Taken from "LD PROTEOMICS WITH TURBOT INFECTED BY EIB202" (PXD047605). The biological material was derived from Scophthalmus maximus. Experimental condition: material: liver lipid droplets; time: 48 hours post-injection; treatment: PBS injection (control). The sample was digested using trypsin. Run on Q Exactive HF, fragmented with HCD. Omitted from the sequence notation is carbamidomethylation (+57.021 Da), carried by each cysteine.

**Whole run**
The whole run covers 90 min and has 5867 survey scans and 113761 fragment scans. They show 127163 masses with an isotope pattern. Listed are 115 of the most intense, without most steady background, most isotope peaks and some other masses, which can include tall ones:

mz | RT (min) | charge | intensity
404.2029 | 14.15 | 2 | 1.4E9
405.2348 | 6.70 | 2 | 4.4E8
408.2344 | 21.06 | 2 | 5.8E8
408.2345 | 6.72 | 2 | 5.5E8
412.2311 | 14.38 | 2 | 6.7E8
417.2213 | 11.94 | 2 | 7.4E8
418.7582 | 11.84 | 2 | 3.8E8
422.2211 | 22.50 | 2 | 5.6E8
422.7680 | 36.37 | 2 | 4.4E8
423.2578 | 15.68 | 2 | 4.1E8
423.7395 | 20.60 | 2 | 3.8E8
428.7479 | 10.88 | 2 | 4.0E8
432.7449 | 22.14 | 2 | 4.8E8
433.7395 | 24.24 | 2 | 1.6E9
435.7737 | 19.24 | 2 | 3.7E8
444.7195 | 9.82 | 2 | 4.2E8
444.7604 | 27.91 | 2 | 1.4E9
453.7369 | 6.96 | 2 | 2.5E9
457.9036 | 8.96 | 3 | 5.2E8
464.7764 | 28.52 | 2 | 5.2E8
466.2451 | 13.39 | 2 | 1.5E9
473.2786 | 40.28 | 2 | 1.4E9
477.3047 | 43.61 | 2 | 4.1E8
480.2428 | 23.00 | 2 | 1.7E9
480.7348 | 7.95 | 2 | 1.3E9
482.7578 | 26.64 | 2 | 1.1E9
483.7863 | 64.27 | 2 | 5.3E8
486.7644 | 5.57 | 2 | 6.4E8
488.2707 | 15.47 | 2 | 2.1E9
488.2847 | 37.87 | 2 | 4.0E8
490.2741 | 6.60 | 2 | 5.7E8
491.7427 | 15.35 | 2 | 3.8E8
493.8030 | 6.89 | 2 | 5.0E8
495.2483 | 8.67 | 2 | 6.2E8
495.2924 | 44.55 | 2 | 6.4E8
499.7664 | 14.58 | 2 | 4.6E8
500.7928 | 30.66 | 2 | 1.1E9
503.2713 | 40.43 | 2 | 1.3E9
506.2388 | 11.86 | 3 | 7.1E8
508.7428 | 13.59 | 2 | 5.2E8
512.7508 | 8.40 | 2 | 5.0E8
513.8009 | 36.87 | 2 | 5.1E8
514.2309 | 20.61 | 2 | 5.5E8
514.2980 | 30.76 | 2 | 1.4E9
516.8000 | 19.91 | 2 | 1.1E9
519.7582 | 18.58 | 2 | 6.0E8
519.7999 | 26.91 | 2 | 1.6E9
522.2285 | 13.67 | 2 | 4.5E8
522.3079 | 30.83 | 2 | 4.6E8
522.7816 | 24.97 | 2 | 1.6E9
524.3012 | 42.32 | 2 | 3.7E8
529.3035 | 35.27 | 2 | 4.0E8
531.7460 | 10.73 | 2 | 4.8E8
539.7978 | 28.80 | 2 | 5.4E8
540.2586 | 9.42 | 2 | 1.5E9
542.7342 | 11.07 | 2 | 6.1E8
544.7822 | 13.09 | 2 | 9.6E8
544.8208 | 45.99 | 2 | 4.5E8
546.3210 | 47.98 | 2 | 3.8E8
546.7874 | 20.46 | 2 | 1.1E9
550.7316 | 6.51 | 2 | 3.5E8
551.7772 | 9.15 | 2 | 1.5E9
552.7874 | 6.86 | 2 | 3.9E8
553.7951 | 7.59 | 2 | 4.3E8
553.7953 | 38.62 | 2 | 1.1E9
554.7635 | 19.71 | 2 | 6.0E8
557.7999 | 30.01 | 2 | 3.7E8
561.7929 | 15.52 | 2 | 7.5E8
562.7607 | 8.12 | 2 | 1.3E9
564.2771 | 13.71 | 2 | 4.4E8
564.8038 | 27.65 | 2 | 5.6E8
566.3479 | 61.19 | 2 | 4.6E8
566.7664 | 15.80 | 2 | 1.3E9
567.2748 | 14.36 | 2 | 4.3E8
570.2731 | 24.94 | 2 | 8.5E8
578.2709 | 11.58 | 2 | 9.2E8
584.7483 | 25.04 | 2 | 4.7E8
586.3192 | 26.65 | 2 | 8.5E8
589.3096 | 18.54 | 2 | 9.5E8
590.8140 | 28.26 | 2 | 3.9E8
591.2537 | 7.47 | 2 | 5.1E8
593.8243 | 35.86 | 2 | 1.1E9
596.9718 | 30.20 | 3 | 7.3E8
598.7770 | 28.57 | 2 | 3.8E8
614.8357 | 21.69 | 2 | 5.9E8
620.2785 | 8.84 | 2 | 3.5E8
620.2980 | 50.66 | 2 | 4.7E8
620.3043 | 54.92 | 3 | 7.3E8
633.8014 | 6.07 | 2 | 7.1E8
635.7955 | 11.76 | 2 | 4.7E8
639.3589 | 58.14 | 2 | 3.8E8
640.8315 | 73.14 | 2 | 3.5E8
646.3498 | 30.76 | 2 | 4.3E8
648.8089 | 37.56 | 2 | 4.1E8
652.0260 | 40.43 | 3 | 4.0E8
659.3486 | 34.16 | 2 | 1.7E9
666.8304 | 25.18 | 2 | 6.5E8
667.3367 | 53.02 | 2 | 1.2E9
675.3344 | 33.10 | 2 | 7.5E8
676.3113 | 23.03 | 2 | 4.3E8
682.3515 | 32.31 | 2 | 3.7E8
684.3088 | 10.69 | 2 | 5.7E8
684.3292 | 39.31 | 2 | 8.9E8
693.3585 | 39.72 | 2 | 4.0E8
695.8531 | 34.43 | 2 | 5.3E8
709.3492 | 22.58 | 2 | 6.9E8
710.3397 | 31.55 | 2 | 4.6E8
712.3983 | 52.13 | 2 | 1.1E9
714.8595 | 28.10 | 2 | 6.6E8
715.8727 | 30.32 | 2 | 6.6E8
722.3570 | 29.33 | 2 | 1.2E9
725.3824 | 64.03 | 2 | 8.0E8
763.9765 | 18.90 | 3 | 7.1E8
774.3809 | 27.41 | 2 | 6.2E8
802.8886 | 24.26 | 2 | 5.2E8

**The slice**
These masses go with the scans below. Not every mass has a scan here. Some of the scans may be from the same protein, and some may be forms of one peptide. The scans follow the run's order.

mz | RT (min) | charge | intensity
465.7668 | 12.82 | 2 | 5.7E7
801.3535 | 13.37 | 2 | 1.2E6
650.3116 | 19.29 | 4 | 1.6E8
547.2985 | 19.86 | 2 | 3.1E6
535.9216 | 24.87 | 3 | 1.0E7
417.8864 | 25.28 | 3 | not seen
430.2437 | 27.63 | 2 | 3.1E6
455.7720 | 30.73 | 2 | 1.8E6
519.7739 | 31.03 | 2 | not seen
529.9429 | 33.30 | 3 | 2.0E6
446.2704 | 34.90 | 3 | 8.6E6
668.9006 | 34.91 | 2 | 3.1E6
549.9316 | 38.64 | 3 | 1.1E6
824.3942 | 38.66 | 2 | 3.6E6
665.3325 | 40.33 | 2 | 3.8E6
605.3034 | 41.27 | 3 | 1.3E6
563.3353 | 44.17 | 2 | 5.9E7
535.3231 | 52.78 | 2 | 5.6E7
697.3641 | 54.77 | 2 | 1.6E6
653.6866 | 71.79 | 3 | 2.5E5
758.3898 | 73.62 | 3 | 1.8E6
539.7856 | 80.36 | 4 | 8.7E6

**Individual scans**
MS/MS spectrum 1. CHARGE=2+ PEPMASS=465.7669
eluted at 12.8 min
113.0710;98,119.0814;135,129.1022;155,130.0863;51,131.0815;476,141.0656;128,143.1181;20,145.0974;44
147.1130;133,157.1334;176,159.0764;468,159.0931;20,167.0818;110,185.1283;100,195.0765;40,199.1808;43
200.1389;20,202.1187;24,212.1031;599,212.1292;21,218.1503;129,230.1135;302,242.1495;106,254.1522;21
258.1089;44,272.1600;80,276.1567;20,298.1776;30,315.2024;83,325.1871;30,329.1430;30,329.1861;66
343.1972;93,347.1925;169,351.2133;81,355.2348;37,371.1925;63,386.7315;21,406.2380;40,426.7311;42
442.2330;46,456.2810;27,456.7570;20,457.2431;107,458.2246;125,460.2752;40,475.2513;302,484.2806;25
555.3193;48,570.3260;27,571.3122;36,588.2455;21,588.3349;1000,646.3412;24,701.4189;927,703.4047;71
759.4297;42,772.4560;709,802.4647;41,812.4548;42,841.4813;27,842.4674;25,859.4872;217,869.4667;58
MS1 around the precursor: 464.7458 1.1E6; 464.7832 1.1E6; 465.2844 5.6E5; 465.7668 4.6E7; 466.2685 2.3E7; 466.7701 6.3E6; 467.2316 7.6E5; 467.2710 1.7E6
Sequence: ASALLQEAK
Match probability: 99%
From: Formimidoyltransferase-cyclodeaminase (ftcd, A0A8D3CAV7)
Peak labels: 129.1022 (y1-H2O), 130.0863 (y1-NH3), 131.0815 (a2), 141.0656 (b2-H2O), 147.1130 (y1), 157.1334 (AL-CO internal), 159.0764 (b2), 185.1283 (AL internal), 200.1389 (y2-H2O), 202.1187 (a3), 212.1031 (b3-H2O), 218.1503 (y2), 230.1135 (b3), 242.1495 (LQ internal), 254.1522 (SAL-H2O internal), 258.1089 (QE internal), 272.1600 (SAL internal), 315.2024 (a4), 325.1871 (b4-H2O), 329.1430 (QEA internal), 343.1972 (b4), 347.1925 (y3), 351.2133 (y6 2+), 355.2348 (LLQ internal), 371.1925 (LQE internal), 386.7315 (y7 2+), 442.2330 (LQEA internal), 456.2810 (b5), 456.7570 (prec-H2O 2+), 457.2431 (y4-H2O), 458.2246 (y4-NH3), 475.2513 (y4), 570.3260 (y5-H2O), 571.3122 (y5-NH3), 588.3349 (y5), 701.4189 (y6), 772.4560 (y7), 841.4813 (y8-H2O), 842.4674 (y8-NH3), 859.4872 (y8)

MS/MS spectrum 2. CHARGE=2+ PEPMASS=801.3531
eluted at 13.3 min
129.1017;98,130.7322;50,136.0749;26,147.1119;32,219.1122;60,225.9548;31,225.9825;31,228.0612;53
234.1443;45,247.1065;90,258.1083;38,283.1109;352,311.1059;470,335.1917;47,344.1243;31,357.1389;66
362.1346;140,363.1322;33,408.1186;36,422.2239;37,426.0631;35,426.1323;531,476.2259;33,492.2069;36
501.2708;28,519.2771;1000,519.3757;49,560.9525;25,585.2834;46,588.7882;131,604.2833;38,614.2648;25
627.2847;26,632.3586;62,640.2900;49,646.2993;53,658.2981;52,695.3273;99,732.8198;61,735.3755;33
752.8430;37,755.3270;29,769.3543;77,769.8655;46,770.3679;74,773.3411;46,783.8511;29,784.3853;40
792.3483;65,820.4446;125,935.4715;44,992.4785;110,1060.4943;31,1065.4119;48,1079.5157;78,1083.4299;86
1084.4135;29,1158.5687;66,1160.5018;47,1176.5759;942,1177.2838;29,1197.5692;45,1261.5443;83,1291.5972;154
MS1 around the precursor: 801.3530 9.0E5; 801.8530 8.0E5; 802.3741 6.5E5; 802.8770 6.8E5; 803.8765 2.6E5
Sequence: M[Oxidation]YDPSGDSTIPSTSK
Match probability: 99%
From: Nucleolar protein 58 (nop58, A0A8D2ZDF6)
Peak labels: 129.1017 (y1-H2O), 136.0749 (Imm-Y), 147.1119 (y1), 234.1443 (y2), 247.1065 (b2-CH4SO), 283.1109 (a2), 311.1059 (b2), 335.1917 (y3), 357.1389 (DPSG internal), 362.1346 (b3-CH4SO), 408.1186 (b3-H2O), 422.2239 (y4), 426.1323 (b3), 501.2708 (y5-H2O), 519.2771 (y5), 588.7882 (y12 2+), 632.3586 (y6), 646.2993 (y13 2+), 769.3543 (prec-CH4SO 2+), 792.3483 (prec-H2O 2+), 820.4446 (y8), 935.4715 (y9), 992.4785 (y10), 1065.4119 (b10-H2O), 1079.5157 (y11), 1083.4299 (b10), 1158.5687 (y12-H2O), 1176.5759 (y12), 1291.5972 (y13)

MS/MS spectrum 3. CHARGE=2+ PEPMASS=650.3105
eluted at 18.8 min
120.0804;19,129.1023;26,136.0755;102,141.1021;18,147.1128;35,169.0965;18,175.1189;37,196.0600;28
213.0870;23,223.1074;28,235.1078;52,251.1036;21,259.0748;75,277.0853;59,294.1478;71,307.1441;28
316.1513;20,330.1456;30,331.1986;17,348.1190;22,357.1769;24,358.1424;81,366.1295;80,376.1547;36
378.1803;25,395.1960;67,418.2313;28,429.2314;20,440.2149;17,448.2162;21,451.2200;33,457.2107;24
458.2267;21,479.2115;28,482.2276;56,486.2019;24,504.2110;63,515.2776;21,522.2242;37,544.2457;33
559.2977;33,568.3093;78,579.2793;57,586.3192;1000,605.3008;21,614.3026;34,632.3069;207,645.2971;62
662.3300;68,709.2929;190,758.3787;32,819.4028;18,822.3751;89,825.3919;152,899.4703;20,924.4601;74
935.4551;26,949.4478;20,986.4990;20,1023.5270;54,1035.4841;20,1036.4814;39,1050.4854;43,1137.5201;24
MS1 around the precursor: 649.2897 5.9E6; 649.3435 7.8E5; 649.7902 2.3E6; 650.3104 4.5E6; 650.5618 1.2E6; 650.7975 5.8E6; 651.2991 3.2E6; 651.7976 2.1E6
Sequence: EM[Oxidation]VVYGNIACK
Match probability: 99%
From: Formimidoyltransferase-cyclodeaminase (ftcd, A0A8D3CAV7)
Peak labels: 129.1023 (y1-H2O), 136.0755 (Imm-Y), 147.1128 (y1), 213.0870 (b2-CH4SO), 259.0748 (b2-H2O), 277.0853 (b2), 307.1441 (y2), 358.1424 (b3-H2O), 376.1547 (b3), 378.1803 (y3), 448.2162 (YGNI internal), 457.2107 (b4-H2O), 645.2971 (y6-NH3), 662.3300 (y6), 825.3919 (y7), 924.4601 (y8), 1023.5270 (y9)

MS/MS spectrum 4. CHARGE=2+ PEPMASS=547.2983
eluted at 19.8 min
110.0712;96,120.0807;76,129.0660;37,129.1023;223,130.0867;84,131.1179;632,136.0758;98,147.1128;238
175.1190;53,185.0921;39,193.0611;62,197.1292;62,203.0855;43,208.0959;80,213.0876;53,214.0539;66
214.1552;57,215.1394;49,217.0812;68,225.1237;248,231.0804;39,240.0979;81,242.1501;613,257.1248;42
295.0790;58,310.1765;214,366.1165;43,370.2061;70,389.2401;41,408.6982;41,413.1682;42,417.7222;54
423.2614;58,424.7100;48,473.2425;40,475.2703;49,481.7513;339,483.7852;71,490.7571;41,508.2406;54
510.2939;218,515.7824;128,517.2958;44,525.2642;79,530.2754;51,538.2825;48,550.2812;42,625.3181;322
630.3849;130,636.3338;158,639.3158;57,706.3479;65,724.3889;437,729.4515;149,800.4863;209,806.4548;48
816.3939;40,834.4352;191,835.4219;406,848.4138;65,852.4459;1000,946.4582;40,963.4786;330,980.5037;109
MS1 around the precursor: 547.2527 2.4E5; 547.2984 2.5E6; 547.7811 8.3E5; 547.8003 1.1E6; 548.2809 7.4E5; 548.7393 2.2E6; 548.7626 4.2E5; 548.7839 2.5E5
Sequence: LQQVDSLYK
Match probability: 99%
From: Nucleolar protein 58 (nop58, A0A8D2ZDF6)
Peak labels: 129.1023 (y1-H2O), 130.0867 (y1-NH3), 136.0758 (Imm-Y), 147.1128 (y1), 214.1552 (a2), 225.1237 (b2-NH3), 242.1501 (b2), 257.1248 (QQ internal), 310.1765 (y2), 370.2061 (b3), 417.7222 (y7-H2O 2+), 423.2614 (y3), 481.7513 (y8-H2O 2+), 490.7571 (y8 2+), 510.2939 (y4), 625.3181 (y5), 724.3889 (y6), 834.4352 (y7-H2O), 835.4219 (y7-NH3), 852.4459 (y7), 963.4786 (y8-NH3), 980.5037 (y8)
Likely also present: M[Oxidation]M[Oxidation]AVIQIEK/2 at m/z 547.78, with 295.0790 (b2), 366.1165 (b3), 389.2401 (y3), 517.2958 (y4), 630.3849 (y5), 729.4515 (y6), 800.4863 (y7)

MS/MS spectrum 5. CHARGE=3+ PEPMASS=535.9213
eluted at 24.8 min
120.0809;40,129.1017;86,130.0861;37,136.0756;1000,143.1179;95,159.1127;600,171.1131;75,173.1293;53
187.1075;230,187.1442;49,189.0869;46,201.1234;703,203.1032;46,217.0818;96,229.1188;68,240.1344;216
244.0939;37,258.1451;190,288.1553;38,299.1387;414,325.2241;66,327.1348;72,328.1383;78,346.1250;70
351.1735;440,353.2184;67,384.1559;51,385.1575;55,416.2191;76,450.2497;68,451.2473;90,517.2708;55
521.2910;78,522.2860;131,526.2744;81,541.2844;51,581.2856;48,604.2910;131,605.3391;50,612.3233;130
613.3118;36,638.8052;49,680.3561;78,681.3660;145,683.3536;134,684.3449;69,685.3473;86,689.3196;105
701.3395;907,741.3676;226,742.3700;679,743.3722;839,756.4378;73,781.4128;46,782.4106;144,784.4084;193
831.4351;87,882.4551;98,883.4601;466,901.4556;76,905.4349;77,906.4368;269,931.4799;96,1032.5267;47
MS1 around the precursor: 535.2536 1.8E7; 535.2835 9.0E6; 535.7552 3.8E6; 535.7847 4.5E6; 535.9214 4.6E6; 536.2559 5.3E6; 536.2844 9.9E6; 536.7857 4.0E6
Sequence: DITDETFTAATHQR
Match probability: 99%
From: Formimidoyltransferase-cyclodeaminase (ftcd, A0A8D3CAV7)
Peak labels: 120.0809 (Imm-F), 201.1234 (a2), 229.1188 (b2), 541.2844 (y4), 581.2856 (y10 2+), 612.3233 (y5), 638.8052 (y11 2+), 683.3536 (y6), 689.3196 (y12 2+), 784.4084 (y7), 931.4799 (y8), 1032.5267 (y9)
Likely also present: GLSLPPACTR/2 at m/z 536.28, with 171.1131 (b2), 258.1451 (b3), 604.2910 (y5), 701.3395 (y6), 901.4556 (y8)

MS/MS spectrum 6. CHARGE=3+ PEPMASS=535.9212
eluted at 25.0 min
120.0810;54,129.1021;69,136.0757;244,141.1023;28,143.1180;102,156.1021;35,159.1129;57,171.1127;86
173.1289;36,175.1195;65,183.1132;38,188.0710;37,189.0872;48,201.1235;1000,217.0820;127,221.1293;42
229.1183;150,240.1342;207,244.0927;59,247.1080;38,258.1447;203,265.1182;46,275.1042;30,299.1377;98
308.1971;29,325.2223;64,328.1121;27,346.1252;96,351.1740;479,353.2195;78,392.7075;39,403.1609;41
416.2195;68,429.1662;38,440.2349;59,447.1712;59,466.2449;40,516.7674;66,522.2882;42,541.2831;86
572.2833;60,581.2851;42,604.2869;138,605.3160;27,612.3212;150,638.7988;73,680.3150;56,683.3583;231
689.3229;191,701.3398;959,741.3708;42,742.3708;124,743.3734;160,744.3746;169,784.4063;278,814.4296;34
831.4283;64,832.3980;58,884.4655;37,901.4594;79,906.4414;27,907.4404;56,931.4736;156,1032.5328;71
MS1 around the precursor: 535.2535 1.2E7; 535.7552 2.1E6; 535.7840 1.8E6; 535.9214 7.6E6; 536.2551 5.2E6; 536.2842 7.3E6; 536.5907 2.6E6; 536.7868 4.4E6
Same precursor as scan 5 and at about the same time. Recurring here: that scan's y4, y5, y6, y7, y8, y10 2+, y11 2+ and y12 2+.
Sequence: DITDETFTAATHQR
Match probability: 99%
From: Formimidoyltransferase-cyclodeaminase (ftcd, A0A8D3CAV7)
Peak labels: 120.0810 (Imm-F), 175.1195 (y1), 201.1235 (a2), 229.1183 (b2), 328.1121 (TDE-H2O internal), 346.1252 (TDE internal), 392.7075 (y7 2+), 440.2349 (y3), 447.1712 (TDET internal), 466.2449 (y8 2+), 516.7674 (y9 2+), 541.2831 (y4), 572.2833 (y10-H2O 2+), 581.2851 (y10 2+), 612.3212 (y5), 638.7988 (y11 2+), 680.3150 (y12-H2O 2+), 683.3583 (y6), 689.3229 (y12 2+), 784.4063 (y7), 931.4736 (y8)
Likely also present: GLSLPPACTR/2 at m/z 536.28, with 171.1127 (b2), 258.1447 (b3), 604.2869 (y5), 701.3398 (y6), 814.4296 (y7), 901.4594 (y8)

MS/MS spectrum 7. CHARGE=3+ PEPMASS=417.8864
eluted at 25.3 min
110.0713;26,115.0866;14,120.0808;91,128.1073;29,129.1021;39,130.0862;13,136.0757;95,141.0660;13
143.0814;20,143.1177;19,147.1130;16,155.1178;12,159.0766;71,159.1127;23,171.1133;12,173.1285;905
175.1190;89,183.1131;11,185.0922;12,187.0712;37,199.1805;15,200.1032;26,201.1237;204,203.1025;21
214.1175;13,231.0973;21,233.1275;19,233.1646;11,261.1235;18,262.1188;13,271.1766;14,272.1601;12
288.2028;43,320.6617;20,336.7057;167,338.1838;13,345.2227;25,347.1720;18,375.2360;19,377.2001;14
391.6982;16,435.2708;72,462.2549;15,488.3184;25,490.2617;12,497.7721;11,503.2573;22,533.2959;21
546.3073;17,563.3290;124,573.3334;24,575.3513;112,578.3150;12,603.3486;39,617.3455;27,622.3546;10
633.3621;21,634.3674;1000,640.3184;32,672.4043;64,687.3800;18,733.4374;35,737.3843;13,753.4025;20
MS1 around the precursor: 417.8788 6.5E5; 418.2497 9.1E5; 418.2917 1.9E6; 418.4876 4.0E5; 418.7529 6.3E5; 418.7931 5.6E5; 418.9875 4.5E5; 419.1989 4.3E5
Sequence: DAAAAVLHAAADR
Match probability: 90%
From: Formimidoyltransferase-cyclodeaminase (ftcd, A0A8D3CAV7)
Peak labels: 110.0713 (Imm-H), 159.0766 (a2), 175.1190 (y1), 187.0712 (b2), 320.6617 (y6 2+), 377.2001 (y7 2+), 462.2549 (y9 2+), 497.7721 (y10 2+), 503.2573 (y5), 533.2959 (y11 2+), 640.3184 (y6), 753.4025 (y7)
Likely also present: YPSILSR/2 at m/z 418.24, with 261.1235 (b2), 375.2360 (y3), 488.3184 (y4), 575.3513 (y5), 672.4043 (y6)

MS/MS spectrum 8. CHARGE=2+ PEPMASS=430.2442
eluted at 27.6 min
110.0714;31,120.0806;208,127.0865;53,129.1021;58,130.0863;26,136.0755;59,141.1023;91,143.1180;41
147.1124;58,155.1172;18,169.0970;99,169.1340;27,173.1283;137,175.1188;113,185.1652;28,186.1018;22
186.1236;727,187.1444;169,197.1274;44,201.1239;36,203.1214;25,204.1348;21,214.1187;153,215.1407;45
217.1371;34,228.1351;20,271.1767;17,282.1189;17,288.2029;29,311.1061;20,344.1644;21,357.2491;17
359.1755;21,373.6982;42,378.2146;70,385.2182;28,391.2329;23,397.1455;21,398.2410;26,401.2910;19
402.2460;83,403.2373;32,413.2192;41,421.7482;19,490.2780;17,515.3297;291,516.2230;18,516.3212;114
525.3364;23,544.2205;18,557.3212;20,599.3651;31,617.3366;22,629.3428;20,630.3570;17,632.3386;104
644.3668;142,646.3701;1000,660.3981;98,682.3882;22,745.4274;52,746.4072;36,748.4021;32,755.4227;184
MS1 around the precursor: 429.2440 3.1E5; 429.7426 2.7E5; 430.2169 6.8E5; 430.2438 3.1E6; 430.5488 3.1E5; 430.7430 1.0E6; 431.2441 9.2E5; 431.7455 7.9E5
Sequence: NVMINLR
Match probability: 99%
From: Formimidoyltransferase-cyclodeaminase (ftcd, A0A8D3CAV7)
Peak labels: 175.1188 (y1), 186.1236 (a2), 214.1187 (b2), 228.1351 (IN internal), 271.1767 (y2-NH3), 288.2029 (y2), 359.1755 (MIN internal), 385.2182 (y3-NH3), 402.2460 (y3), 515.3297 (y4), 629.3428 (y5-NH3), 646.3701 (y5)

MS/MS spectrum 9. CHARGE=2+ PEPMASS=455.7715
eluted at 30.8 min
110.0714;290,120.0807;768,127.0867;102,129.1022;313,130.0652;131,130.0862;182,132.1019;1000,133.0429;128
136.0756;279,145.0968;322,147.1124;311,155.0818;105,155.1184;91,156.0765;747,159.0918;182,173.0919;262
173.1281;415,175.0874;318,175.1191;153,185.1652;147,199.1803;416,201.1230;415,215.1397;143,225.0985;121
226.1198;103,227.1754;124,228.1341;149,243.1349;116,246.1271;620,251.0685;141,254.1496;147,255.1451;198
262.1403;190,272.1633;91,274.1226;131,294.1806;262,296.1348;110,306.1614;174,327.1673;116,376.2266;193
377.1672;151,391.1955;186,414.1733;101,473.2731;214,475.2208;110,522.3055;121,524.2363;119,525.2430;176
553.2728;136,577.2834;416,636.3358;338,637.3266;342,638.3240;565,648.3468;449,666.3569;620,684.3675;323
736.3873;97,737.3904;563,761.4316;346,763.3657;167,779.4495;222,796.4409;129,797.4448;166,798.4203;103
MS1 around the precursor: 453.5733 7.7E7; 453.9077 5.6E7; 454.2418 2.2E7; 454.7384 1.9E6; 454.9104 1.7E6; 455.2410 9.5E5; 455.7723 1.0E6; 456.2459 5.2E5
Sequence: LISHAGSLL
Match probability: 99%
From: Nucleolar protein 58 (nop58, A0A8D2ZDF6)
Peak labels: 110.0714 (Imm-H), 132.1019 (y1), 199.1803 (a2), 227.1754 (b2), 296.1348 (SHA internal), 522.3055 (b5), 648.3468 (b7-H2O), 666.3569 (b7), 684.3675 (y7), 761.4316 (b8-H2O), 797.4448 (y8)

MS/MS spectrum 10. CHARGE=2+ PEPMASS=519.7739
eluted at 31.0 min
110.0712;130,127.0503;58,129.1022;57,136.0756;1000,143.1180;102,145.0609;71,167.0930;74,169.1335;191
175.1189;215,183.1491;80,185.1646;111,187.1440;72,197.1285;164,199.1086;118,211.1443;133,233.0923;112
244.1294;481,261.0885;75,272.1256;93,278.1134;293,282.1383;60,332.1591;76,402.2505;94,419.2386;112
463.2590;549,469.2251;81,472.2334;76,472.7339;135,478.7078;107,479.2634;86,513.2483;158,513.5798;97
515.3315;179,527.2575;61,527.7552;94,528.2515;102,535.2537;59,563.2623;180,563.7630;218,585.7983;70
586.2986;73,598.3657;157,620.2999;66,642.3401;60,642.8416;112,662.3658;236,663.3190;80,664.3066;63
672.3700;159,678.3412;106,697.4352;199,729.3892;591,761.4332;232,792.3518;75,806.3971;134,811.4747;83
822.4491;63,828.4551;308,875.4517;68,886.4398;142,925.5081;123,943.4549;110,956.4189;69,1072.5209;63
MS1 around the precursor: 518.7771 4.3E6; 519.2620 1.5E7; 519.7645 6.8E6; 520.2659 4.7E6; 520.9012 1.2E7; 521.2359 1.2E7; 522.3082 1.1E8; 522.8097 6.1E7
Compared with scan 8, the neutral mass is about 179.06 Da heavier. Recurring here: that scan's y1, y3 and y4.
Sequence: YNVM[Oxidation]INLR
Match probability: 99%
From: Formimidoyltransferase-cyclodeaminase (ftcd, A0A8D3CAV7)
Peak labels: 136.0756 (Imm-Y), 175.1189 (y1), 261.0885 (b2-NH3), 278.1134 (b2), 402.2505 (y3), 515.3315 (y4), 598.3657 (y5-CH4SO), 662.3658 (y5), 697.4352 (y6-CH4SO), 761.4332 (y6), 811.4747 (y7-CH4SO)

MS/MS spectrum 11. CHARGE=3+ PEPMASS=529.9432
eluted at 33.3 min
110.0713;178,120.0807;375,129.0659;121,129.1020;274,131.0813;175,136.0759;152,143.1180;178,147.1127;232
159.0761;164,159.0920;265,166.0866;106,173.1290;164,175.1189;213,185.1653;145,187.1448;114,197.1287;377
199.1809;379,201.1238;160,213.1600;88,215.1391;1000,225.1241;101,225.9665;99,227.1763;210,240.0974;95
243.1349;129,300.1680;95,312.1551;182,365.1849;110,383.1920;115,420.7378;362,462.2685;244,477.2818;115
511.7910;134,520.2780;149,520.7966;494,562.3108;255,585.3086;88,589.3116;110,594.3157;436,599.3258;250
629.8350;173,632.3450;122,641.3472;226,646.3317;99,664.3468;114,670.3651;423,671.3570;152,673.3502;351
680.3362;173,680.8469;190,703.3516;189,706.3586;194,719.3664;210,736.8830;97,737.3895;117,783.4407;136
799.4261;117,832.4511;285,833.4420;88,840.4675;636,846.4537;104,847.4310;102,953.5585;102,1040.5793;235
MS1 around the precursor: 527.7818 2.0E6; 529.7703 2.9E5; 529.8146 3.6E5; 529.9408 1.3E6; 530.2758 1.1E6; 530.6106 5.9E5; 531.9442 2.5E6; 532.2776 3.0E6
Sequence: EISAM[Oxidation]SLGLAHSLSR
Match probability: 99%
From: Nucleolar protein 58 (nop58, A0A8D2ZDF6)
Peak labels: 110.0713 (Imm-H), 131.0813 (SA-CO internal), 159.0761 (SA internal), 173.1290 (IS-CO internal), 175.1189 (y1), 201.1238 (IS internal), 215.1391 (a2), 225.1241 (b2-H2O), 243.1349 (b2), 300.1680 (y5 2+), 312.1551 (b3-H2O), 383.1920 (b4-H2O), 420.7378 (y8 2+), 462.2685 (y4), 477.2818 (y9 2+), 511.7910 (y10-H2O 2+), 520.7966 (y10 2+), 585.3086 (y11-H2O 2+), 594.3157 (y11 2+), 599.3258 (y5), 629.8350 (y12 2+), 641.3472 (y13-CH4SO 2+), 664.3468 (y13-H2O 2+), 670.3651 (y6), 673.3502 (y13 2+), 783.4407 (y7), 840.4675 (y8), 953.5585 (y9), 1040.5793 (y10)

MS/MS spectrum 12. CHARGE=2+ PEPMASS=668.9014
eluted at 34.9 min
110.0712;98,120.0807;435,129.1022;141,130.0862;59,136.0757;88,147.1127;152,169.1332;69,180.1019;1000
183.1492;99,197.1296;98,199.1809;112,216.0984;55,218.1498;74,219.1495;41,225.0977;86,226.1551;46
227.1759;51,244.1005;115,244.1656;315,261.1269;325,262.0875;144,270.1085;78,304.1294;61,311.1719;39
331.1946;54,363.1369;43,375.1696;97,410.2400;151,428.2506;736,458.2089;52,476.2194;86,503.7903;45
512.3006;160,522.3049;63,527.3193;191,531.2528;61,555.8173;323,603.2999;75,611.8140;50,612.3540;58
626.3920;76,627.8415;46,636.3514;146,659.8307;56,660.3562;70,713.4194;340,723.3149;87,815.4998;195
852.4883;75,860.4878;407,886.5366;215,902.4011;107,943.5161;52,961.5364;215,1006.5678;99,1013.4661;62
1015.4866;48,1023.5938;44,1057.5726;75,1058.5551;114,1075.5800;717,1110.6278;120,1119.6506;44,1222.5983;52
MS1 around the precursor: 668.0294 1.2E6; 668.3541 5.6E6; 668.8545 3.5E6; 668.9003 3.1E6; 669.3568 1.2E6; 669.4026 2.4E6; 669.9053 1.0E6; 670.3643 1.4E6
Against scan 9, the neutral mass is about 426.26 Da heavier. Shared peaks include scan 9's b2 and b5. Moved by the same mass: scan 9's y7 to 1110.6278 (y11 here).
Sequence: LISHAGSLLNLAK
Match probability: 99%
From: Nucleolar protein 58 (nop58, A0A8D2ZDF6)
Peak labels: 110.0712 (Imm-H), 129.1022 (y1-H2O), 130.0862 (y1-NH3), 147.1127 (y1), 199.1809 (a2), 216.0984 (AGS internal), 218.1498 (y2), 227.1759 (b2), 428.2506 (y4-NH3), 503.7903 (b10 2+), 512.3006 (y10 2+), 522.3049 (b5), 555.8173 (y11 2+), 612.3540 (y12 2+), 815.4998 (y8), 886.5366 (y9), 1006.5678 (b10), 1023.5938 (y10), 1110.6278 (y11), 1119.6506 (b11)
Likely also present: IM[Oxidation]NTFSVVPSPK/2 at m/z 668.35, with 244.1656 (y2), 261.1269 (b2), 375.1696 (b3), 476.2194 (b4), 527.3193 (y5), 626.3920 (y6), 713.4194 (y7), 860.4878 (y8), 961.5364 (y9), 1075.5800 (y10)

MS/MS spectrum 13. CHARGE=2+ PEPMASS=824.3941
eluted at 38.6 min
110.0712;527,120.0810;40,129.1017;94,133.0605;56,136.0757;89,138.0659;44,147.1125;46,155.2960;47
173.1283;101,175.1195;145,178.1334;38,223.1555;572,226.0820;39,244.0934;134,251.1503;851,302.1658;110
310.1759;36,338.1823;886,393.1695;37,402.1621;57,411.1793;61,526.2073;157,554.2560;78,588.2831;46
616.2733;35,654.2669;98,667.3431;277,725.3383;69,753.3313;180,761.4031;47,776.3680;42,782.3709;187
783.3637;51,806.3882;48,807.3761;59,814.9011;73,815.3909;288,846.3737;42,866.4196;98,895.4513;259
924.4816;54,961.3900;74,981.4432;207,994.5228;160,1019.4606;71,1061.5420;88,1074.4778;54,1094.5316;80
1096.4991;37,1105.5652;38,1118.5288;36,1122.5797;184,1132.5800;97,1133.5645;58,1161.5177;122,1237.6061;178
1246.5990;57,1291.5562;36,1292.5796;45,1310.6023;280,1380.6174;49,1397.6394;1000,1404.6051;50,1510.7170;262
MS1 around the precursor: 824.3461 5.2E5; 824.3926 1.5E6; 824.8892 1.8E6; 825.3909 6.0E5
Sequence: HLCDQVIDITDYR
Match probability: 99%
From: Nucleolar protein 58 (nop58, A0A8D2ZDF6)
Peak labels: 110.0712 (Imm-H), 136.0757 (Imm-Y), 175.1195 (y1), 223.1555 (a2), 244.0934 (DQ internal), 251.1503 (b2), 338.1823 (y2), 393.1695 (b3-H2O), 411.1793 (b3), 526.2073 (b4), 554.2560 (y4), 654.2669 (b5), 667.3431 (y5), 725.3383 (a6), 753.3313 (b6), 782.3709 (y6), 815.3909 (prec-H2O 2+), 866.4196 (b7), 895.4513 (y7), 981.4432 (b8), 994.5228 (y8), 1094.5316 (b9), 1105.5652 (y9-NH3), 1122.5797 (y9), 1237.6061 (y10), 1292.5796 (b11-H2O), 1310.6023 (b11), 1380.6174 (y11-NH3), 1397.6394 (y11), 1510.7170 (y12)

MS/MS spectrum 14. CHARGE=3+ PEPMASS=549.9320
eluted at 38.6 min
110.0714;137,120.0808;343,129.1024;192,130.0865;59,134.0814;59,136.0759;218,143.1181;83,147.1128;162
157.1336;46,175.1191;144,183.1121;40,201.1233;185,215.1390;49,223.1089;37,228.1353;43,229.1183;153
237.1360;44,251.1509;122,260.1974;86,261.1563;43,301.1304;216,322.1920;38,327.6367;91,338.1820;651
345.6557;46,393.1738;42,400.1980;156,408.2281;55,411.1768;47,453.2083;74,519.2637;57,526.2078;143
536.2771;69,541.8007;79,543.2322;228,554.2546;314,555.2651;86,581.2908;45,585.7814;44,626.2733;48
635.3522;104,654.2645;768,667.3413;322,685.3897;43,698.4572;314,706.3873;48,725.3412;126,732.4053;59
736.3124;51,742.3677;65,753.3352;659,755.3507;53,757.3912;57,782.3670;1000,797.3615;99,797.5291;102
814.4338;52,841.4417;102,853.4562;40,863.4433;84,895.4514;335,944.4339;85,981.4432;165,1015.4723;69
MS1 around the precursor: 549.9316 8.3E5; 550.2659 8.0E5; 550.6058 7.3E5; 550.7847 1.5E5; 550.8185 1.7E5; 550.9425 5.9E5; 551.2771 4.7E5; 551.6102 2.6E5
Same neutral mass as scan 13, in a different charge state and at about the same time. Shared peaks include scan 13's b6, b8, y1, y2, y4, y5, y6 and y7.
Sequence: HLCDQVIDITDYR
Match probability: 99%
From: Nucleolar protein 58 (nop58, A0A8D2ZDF6)
Peak labels: 110.0714 (Imm-H), 136.0759 (Imm-Y), 175.1191 (y1), 201.1233 (ID-CO internal), 215.1390 (IT internal), 228.1353 (QV internal), 229.1183 (ID internal), 251.1509 (b2), 327.6367 (b5 2+), 338.1820 (y2), 393.1738 (b3-H2O), 411.1768 (b3), 453.2083 (y3), 526.2078 (b4), 554.2546 (y4), 626.2733 (a5), 654.2645 (b5), 667.3413 (y5), 725.3412 (a6), 736.3124 (b6-NH3), 753.3352 (b6), 782.3670 (y6), 895.4514 (y7), 981.4432 (b8)

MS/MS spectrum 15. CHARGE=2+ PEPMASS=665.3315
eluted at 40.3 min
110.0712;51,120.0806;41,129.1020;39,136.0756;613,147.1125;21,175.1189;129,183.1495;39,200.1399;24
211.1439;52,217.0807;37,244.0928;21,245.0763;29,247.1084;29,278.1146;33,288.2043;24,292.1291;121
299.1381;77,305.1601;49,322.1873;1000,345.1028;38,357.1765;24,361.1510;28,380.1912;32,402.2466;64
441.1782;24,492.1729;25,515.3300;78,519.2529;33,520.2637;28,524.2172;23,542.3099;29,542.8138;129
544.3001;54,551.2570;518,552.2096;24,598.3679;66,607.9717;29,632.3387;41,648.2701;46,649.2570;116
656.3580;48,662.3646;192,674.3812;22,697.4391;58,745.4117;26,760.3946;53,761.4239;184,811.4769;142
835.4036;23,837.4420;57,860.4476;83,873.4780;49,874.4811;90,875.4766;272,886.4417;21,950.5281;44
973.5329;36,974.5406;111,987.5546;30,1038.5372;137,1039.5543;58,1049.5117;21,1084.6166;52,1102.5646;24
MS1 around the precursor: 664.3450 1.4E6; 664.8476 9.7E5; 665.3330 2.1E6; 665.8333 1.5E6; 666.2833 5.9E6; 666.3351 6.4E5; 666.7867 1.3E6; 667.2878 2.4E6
Against scan 10, the neutral mass is about 291.12 Da heavier. The peaks in common include scan 10's y1, y3, y4 and y5.
Sequence: GAYYNVM[Oxidation]INLR
Match probability: 99%
From: Formimidoyltransferase-cyclodeaminase (ftcd, A0A8D3CAV7)
Peak labels: 136.0756 (Imm-Y), 175.1189 (y1), 288.2043 (y2), 292.1291 (b3), 361.1510 (NVM[Oxidation] internal), 402.2466 (y3), 441.1782 (YYN internal), 515.3300 (y4), 524.2172 (YNVM[Oxidation] internal), 552.2096 (b5-NH3), 598.3679 (y5-CH4SO), 662.3646 (y5), 697.4391 (y6-CH4SO), 811.4769 (y7-CH4SO), 875.4766 (y7), 974.5406 (y8-CH4SO), 1038.5372 (y8)

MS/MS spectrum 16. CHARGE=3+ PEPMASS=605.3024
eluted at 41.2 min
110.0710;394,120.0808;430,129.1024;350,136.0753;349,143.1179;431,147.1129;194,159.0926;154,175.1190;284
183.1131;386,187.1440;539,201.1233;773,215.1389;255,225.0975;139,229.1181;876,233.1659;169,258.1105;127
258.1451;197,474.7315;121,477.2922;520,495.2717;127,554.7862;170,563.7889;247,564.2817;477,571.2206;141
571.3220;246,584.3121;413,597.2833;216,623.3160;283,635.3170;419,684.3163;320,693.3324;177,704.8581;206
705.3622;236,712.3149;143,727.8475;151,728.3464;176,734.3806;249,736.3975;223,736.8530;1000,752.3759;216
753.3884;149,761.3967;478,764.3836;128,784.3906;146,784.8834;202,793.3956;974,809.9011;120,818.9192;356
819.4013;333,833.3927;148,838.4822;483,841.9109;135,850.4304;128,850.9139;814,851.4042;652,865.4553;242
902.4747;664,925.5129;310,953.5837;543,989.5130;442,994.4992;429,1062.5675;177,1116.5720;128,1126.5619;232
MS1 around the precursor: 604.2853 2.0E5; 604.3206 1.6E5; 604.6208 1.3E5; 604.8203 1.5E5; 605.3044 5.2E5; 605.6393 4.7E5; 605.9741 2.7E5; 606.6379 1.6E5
Sequence: LDLSCVHSPAVAELM[Oxidation]R
Match probability: 99%
From: Nucleolar protein 58 (nop58, A0A8D2ZDF6)
Peak labels: 110.0710 (Imm-H), 175.1190 (y1), 201.1233 (a2), 225.0975 (HS internal), 229.1181 (b2), 554.7862 (y10-H2O 2+), 563.7889 (y10 2+), 564.2817 (y4), 571.3220 (y5-CH4SO), 635.3170 (y5), 693.3324 (y12 2+), 704.8581 (y13-CH4SO 2+), 705.3622 (y13-CH4SO 2+ M+1), 727.8475 (y13-H2O 2+), 728.3464 (y13-NH3 2+), 734.3806 (y6), 736.8530 (y13 2+), 761.3967 (y14-CH4SO 2+), 784.3906 (y14-H2O 2+), 784.8834 (y14-NH3 2+), 793.3956 (y14 2+), 838.4822 (y8-CH4SO), 841.9109 (y15-H2O 2+), 850.9139 (y15 2+), 902.4747 (y8), 925.5129 (y9-CH4SO), 989.5130 (y9), 1062.5675 (y10-CH4SO), 1126.5619 (y10)

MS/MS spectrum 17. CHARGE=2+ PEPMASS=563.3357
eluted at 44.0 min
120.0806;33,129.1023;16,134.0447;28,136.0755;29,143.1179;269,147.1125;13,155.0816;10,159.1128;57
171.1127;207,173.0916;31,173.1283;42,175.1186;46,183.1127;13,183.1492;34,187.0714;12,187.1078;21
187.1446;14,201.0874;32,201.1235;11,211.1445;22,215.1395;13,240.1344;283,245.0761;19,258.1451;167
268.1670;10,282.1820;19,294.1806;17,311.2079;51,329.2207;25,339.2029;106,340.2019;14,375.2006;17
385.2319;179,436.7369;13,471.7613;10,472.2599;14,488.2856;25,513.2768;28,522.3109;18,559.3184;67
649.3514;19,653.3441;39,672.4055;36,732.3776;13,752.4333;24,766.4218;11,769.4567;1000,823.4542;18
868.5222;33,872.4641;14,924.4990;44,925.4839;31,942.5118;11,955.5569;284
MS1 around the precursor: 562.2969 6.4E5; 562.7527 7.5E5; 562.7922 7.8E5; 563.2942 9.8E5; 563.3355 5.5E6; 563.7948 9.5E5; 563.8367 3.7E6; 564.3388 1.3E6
Sequence: AVSVPLALAER
Match probability: 99%
From: Formimidoyltransferase-cyclodeaminase (ftcd, A0A8D3CAV7)
Peak labels: 143.1179 (a2), 159.1128 (VS-CO internal), 171.1127 (b2), 173.0916 (AE-CO internal), 175.1186 (y1), 183.1492 (PL-CO internal), 187.1078 (VS internal), 201.0874 (AE internal), 211.1445 (PL internal), 240.1344 (b3-H2O), 258.1451 (b3), 282.1820 (PLA internal), 339.2029 (b4-H2O), 375.2006 (y3), 385.2319 (y7 2+), 488.2856 (y4), 559.3184 (y5), 672.4055 (y6), 752.4333 (y7-NH3), 769.4567 (y7), 868.5222 (y8), 955.5569 (y9)

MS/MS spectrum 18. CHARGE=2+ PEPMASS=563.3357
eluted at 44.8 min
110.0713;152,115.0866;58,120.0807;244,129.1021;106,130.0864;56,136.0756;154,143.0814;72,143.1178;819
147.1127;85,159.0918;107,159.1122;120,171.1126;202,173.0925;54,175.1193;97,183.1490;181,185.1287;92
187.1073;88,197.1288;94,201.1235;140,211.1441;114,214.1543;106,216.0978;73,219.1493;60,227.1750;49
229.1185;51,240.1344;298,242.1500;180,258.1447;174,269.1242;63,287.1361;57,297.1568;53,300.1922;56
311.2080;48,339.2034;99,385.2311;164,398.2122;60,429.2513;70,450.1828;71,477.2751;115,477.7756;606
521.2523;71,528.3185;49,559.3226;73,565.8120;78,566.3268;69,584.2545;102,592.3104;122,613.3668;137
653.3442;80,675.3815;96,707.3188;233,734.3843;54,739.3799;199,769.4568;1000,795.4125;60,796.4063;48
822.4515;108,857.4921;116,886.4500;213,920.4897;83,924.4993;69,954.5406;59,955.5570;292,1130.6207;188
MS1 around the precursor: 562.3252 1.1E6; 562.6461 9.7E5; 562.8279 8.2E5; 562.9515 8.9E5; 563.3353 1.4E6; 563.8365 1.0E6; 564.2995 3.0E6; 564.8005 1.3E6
The same precursor as scan 17. The peaks in common include that scan's b2, b3, y1, y5, y7, y7 2+ and y9.
Sequence: AVSVPLALAER
Match probability: 99%
From: Formimidoyltransferase-cyclodeaminase (ftcd, A0A8D3CAV7)
Peak labels: 143.1178 (a2), 171.1126 (b2), 175.1193 (y1), 240.1344 (b3-H2O), 258.1447 (b3), 287.1361 (y2-NH3), 339.2034 (b4-H2O), 385.2311 (y7 2+), 559.3226 (y5), 769.4568 (y7), 955.5570 (y9)
Likely also present: AAVFFGGLAM[Oxidation]K/2 at m/z 564.30, with 143.0814 (b2), 147.1127 (y1), 242.1500 (b3), 592.3104 (y6), 739.3799 (y7), 886.4500 (y8)

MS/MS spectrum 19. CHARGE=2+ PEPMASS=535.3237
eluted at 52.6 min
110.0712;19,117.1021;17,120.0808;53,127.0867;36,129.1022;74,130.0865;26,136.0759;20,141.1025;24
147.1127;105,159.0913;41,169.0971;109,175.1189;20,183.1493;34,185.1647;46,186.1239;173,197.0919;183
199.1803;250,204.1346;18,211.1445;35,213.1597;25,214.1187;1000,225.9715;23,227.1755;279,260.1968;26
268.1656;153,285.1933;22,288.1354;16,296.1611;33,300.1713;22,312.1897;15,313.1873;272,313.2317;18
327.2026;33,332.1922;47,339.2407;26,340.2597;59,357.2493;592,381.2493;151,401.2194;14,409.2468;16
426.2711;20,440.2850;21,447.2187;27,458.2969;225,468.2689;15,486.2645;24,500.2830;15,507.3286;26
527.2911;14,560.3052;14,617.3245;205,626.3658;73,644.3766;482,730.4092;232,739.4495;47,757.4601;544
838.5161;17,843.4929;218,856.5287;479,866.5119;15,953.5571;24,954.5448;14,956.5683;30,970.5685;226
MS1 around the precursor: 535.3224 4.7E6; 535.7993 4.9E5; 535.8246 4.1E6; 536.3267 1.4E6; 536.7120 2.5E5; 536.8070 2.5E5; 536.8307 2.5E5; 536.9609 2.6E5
Sequence: VNVLWTPLK
Match probability: 99%
From: Formimidoyltransferase-cyclodeaminase (ftcd, A0A8D3CAV7)
Peak labels: 129.1022 (y1-H2O), 130.0865 (y1-NH3), 147.1127 (y1), 159.0913 (Imm-W), 183.1493 (PL-CO internal), 185.1647 (VL-CO internal), 186.1239 (a2), 197.0919 (b2-NH3), 211.1445 (PL internal), 213.1597 (VL internal), 214.1187 (b2), 260.1968 (y2), 285.1933 (a3), 288.1354 (WT internal), 296.1611 (b3-NH3), 300.1713 (LW internal), 312.1897 (TPL internal), 313.1873 (b3), 327.2026 (NVL internal), 339.2407 (y3-H2O), 357.2493 (y3), 401.2194 (LWT internal), 409.2468 (b4-NH3), 426.2711 (b4), 440.2850 (y4-H2O), 458.2969 (y4), 500.2830 (VLWT internal), 626.3658 (y5-H2O), 644.3766 (y5), 739.4495 (y6-H2O), 757.4601 (y6), 838.5161 (y7-H2O), 856.5287 (y7), 970.5685 (y8)

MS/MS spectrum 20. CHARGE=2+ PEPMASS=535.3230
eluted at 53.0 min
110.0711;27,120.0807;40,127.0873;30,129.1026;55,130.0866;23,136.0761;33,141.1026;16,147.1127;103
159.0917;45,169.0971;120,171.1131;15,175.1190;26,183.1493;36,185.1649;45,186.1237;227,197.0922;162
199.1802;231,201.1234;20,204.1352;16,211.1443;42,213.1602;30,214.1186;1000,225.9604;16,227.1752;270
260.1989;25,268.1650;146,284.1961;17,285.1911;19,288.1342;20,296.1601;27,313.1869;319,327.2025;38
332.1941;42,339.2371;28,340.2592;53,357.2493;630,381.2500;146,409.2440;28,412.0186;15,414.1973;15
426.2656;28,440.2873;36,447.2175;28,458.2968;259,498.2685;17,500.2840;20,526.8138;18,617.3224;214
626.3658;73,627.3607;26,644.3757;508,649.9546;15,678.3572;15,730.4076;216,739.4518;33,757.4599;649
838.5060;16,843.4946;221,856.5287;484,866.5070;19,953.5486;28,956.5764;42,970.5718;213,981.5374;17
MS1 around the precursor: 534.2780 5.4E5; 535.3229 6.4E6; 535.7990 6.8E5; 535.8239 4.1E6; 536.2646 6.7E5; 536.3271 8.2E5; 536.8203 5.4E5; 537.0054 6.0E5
Same precursor as scan 19 and at about the same time. Recurring here: scan 19's y1, y2, y3, y4, y5, y6, y7 and y8.
Sequence: VNVLWTPLK
Match probability: 99%
From: Formimidoyltransferase-cyclodeaminase (ftcd, A0A8D3CAV7)
Peak labels: 129.1026 (y1-H2O), 130.0866 (y1-NH3), 147.1127 (y1), 159.0917 (Imm-W), 183.1493 (PL-CO internal), 185.1649 (VL-CO internal), 186.1237 (a2), 197.0922 (b2-NH3), 211.1443 (PL internal), 213.1602 (VL internal), 214.1186 (b2), 260.1989 (y2), 285.1911 (a3), 288.1342 (WT internal), 296.1601 (b3-NH3), 313.1869 (b3), 327.2025 (NVL internal), 339.2371 (y3-H2O), 357.2493 (y3), 409.2440 (b4-NH3), 440.2873 (y4-H2O), 458.2968 (y4), 498.2685 (LWTP internal), 500.2840 (VLWT internal), 526.8138 (prec-NH3 2+), 626.3658 (y5-H2O), 644.3757 (y5), 739.4518 (y6-H2O), 757.4599 (y6), 856.5287 (y7), 953.5486 (y8-NH3), 970.5718 (y8)

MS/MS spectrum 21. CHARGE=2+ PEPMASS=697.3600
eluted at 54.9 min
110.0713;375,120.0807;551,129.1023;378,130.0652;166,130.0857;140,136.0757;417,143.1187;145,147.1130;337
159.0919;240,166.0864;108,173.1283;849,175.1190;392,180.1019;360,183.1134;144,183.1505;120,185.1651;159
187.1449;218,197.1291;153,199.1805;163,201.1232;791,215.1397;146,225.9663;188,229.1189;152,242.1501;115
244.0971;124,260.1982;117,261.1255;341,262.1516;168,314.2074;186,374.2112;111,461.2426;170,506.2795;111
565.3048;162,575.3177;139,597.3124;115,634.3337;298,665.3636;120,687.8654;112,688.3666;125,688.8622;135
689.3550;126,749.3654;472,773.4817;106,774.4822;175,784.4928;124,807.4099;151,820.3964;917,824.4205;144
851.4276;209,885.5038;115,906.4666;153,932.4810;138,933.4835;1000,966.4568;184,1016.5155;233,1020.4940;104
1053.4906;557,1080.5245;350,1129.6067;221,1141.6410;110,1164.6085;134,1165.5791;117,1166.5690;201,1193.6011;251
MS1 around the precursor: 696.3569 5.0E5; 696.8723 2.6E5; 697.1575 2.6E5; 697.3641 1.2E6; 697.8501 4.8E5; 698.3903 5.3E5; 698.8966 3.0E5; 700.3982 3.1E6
Sequence: TVLM[Oxidation]LADQMISR
Match probability: 99%
From: Casein kinase I isoform alpha (F2P81_025471, A0A6A4RTD7)
Peak labels: 173.1283 (a2), 175.1190 (y1), 183.1134 (b2-H2O), 201.1232 (b2), 261.1255 (LM[Oxidation] internal), 262.1516 (y2), 314.2074 (b3), 374.2112 (LM[Oxidation]L internal), 461.2426 (b4), 506.2795 (y4), 634.3337 (y5), 665.3636 (prec-CH4SO 2+), 749.3654 (y6), 820.3964 (y7), 933.4835 (y8), 1016.5155 (y9-CH4SO), 1080.5245 (y9), 1129.6067 (y10-CH4SO), 1193.6011 (y10)

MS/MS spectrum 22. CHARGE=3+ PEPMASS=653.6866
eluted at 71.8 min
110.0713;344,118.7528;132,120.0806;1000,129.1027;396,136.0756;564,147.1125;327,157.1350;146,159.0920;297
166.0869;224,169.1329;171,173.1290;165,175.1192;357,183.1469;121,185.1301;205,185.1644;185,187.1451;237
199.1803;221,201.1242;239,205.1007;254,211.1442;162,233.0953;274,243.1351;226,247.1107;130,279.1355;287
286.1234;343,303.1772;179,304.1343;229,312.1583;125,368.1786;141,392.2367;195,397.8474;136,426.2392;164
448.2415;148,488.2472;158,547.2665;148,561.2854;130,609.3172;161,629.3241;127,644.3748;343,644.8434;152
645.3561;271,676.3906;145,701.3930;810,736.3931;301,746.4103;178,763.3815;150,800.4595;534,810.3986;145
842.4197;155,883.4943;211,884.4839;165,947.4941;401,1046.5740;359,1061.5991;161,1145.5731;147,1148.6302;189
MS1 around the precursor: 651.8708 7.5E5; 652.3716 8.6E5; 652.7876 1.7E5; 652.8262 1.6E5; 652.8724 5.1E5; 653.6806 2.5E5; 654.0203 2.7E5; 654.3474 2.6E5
Sequence: MTAIAPNLTVM[Oxidation]VGELVGAR
Match probability: 99%
From: Nucleolar protein 58 (nop58, A0A8D2ZDF6)
Peak labels: 175.1192 (y1), 205.1007 (a2), 233.0953 (b2), 286.1234 (b3-H2O), 303.1772 (y3), 304.1343 (b3), 488.2472 (b5), 644.3748 (y6), 701.3930 (y7), 736.3931 (y14 2+), 800.4595 (y8), 883.4943 (y9-CH4SO), 947.4941 (y9), 1046.5740 (y10)

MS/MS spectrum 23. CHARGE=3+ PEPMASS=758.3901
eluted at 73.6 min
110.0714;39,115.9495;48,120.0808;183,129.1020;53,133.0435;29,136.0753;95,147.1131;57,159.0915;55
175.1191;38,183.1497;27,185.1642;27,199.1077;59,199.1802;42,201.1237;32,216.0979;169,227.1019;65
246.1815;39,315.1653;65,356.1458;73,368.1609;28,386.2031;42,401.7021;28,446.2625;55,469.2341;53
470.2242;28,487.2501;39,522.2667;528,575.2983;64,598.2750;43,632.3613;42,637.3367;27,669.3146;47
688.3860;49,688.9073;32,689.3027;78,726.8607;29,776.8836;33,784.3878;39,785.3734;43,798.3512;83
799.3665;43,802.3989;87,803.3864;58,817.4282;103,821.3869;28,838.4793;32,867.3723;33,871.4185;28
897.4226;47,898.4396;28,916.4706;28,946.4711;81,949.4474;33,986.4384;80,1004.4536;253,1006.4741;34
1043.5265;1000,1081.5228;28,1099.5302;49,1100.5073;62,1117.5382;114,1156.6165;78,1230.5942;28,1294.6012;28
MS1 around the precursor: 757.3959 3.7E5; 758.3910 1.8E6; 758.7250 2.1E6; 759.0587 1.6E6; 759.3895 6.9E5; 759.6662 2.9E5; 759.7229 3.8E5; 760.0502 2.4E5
Sequence: TNVATSDLSDLLPEEIEAEVK
Match probability: 90%
From: Nucleolar protein 58 (nop58, A0A8D2ZDF6)
Peak labels: 129.1020 (y1-H2O), 147.1131 (y1), 199.1077 (PE-CO internal), 201.1237 (LS internal), 216.0979 (b2), 227.1019 (PE internal), 246.1815 (y2), 315.1653 (b3), 356.1458 (PEE internal), 386.2031 (b4), 446.2625 (y4), 469.2341 (b5-H2O), 470.2242 (b5-NH3), 487.2501 (b5), 522.2667 (y9 2+), 575.2983 (y5), 598.2750 (PEEIE internal), 688.3860 (y6), 689.3027 (b7), 784.3878 (b8-H2O), 785.3734 (b8-NH3), 802.3989 (b8), 817.4282 (y7), 871.4185 (b9-H2O), 946.4711 (y8), 986.4384 (b10-H2O), 1004.4536 (b10), 1043.5265 (y9), 1099.5302 (b11-H2O), 1100.5073 (b11-NH3), 1117.5382 (b11), 1156.6165 (y10)

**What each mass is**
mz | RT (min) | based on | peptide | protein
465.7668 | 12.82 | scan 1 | ASALLQEAK | ftcd
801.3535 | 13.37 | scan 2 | M[Oxidation]YDPSGDSTIPSTSK | nop58
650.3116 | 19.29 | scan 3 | EM[Oxidation]VVYGNIACK | ftcd
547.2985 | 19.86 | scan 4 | LQQVDSLYK | nop58
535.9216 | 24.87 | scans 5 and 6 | DITDETFTAATHQR | ftcd
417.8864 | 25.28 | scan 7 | DAAAAVLHAAADR | ftcd
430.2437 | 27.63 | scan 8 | NVMINLR | ftcd
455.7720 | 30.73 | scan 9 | LISHAGSLL | nop58
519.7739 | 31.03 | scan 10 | YNVM[Oxidation]INLR | ftcd
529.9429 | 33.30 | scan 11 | EISAM[Oxidation]SLGLAHSLSR | nop58
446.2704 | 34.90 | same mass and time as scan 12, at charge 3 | LISHAGSLLNLAK | nop58
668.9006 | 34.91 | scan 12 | LISHAGSLLNLAK | nop58
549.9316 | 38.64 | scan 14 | HLCDQVIDITDYR | nop58
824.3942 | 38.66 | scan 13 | HLCDQVIDITDYR | nop58
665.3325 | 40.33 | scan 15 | GAYYNVM[Oxidation]INLR | ftcd
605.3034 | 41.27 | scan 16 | LDLSCVHSPAVAELM[Oxidation]R | nop58
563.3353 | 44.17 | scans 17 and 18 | AVSVPLALAER | ftcd
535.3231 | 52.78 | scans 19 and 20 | VNVLWTPLK | ftcd
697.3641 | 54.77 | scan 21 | TVLM[Oxidation]LADQMISR | Casein kinase I isoform alpha (A0A6A4RTD7)
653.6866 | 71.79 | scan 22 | MTAIAPNLTVM[Oxidation]VGELVGAR | nop58
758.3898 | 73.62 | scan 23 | TNVATSDLSDLLPEEIEAEVK | nop58
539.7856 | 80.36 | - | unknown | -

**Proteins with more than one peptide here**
- Scans 1, 3, 5, 6, 7, 8, 10, 15, 17, 18, 19 and 20: 9 peptides of Formimidoyltransferase-cyclodeaminase (ftcd, A0A8D3CAV7). These scans cover residues 446-476 and 492-538 of its 539 residues.
- Scans 2, 4, 9, 11, 12, 13, 14, 16, 22 and 23: 9 peptides of Nucleolar protein 58 (nop58, A0A8D2ZDF6). These scans cover residues 22-30, 103-118, 135-149, 216-236, 257-269, 280-311 and 428-442 of its 542 residues.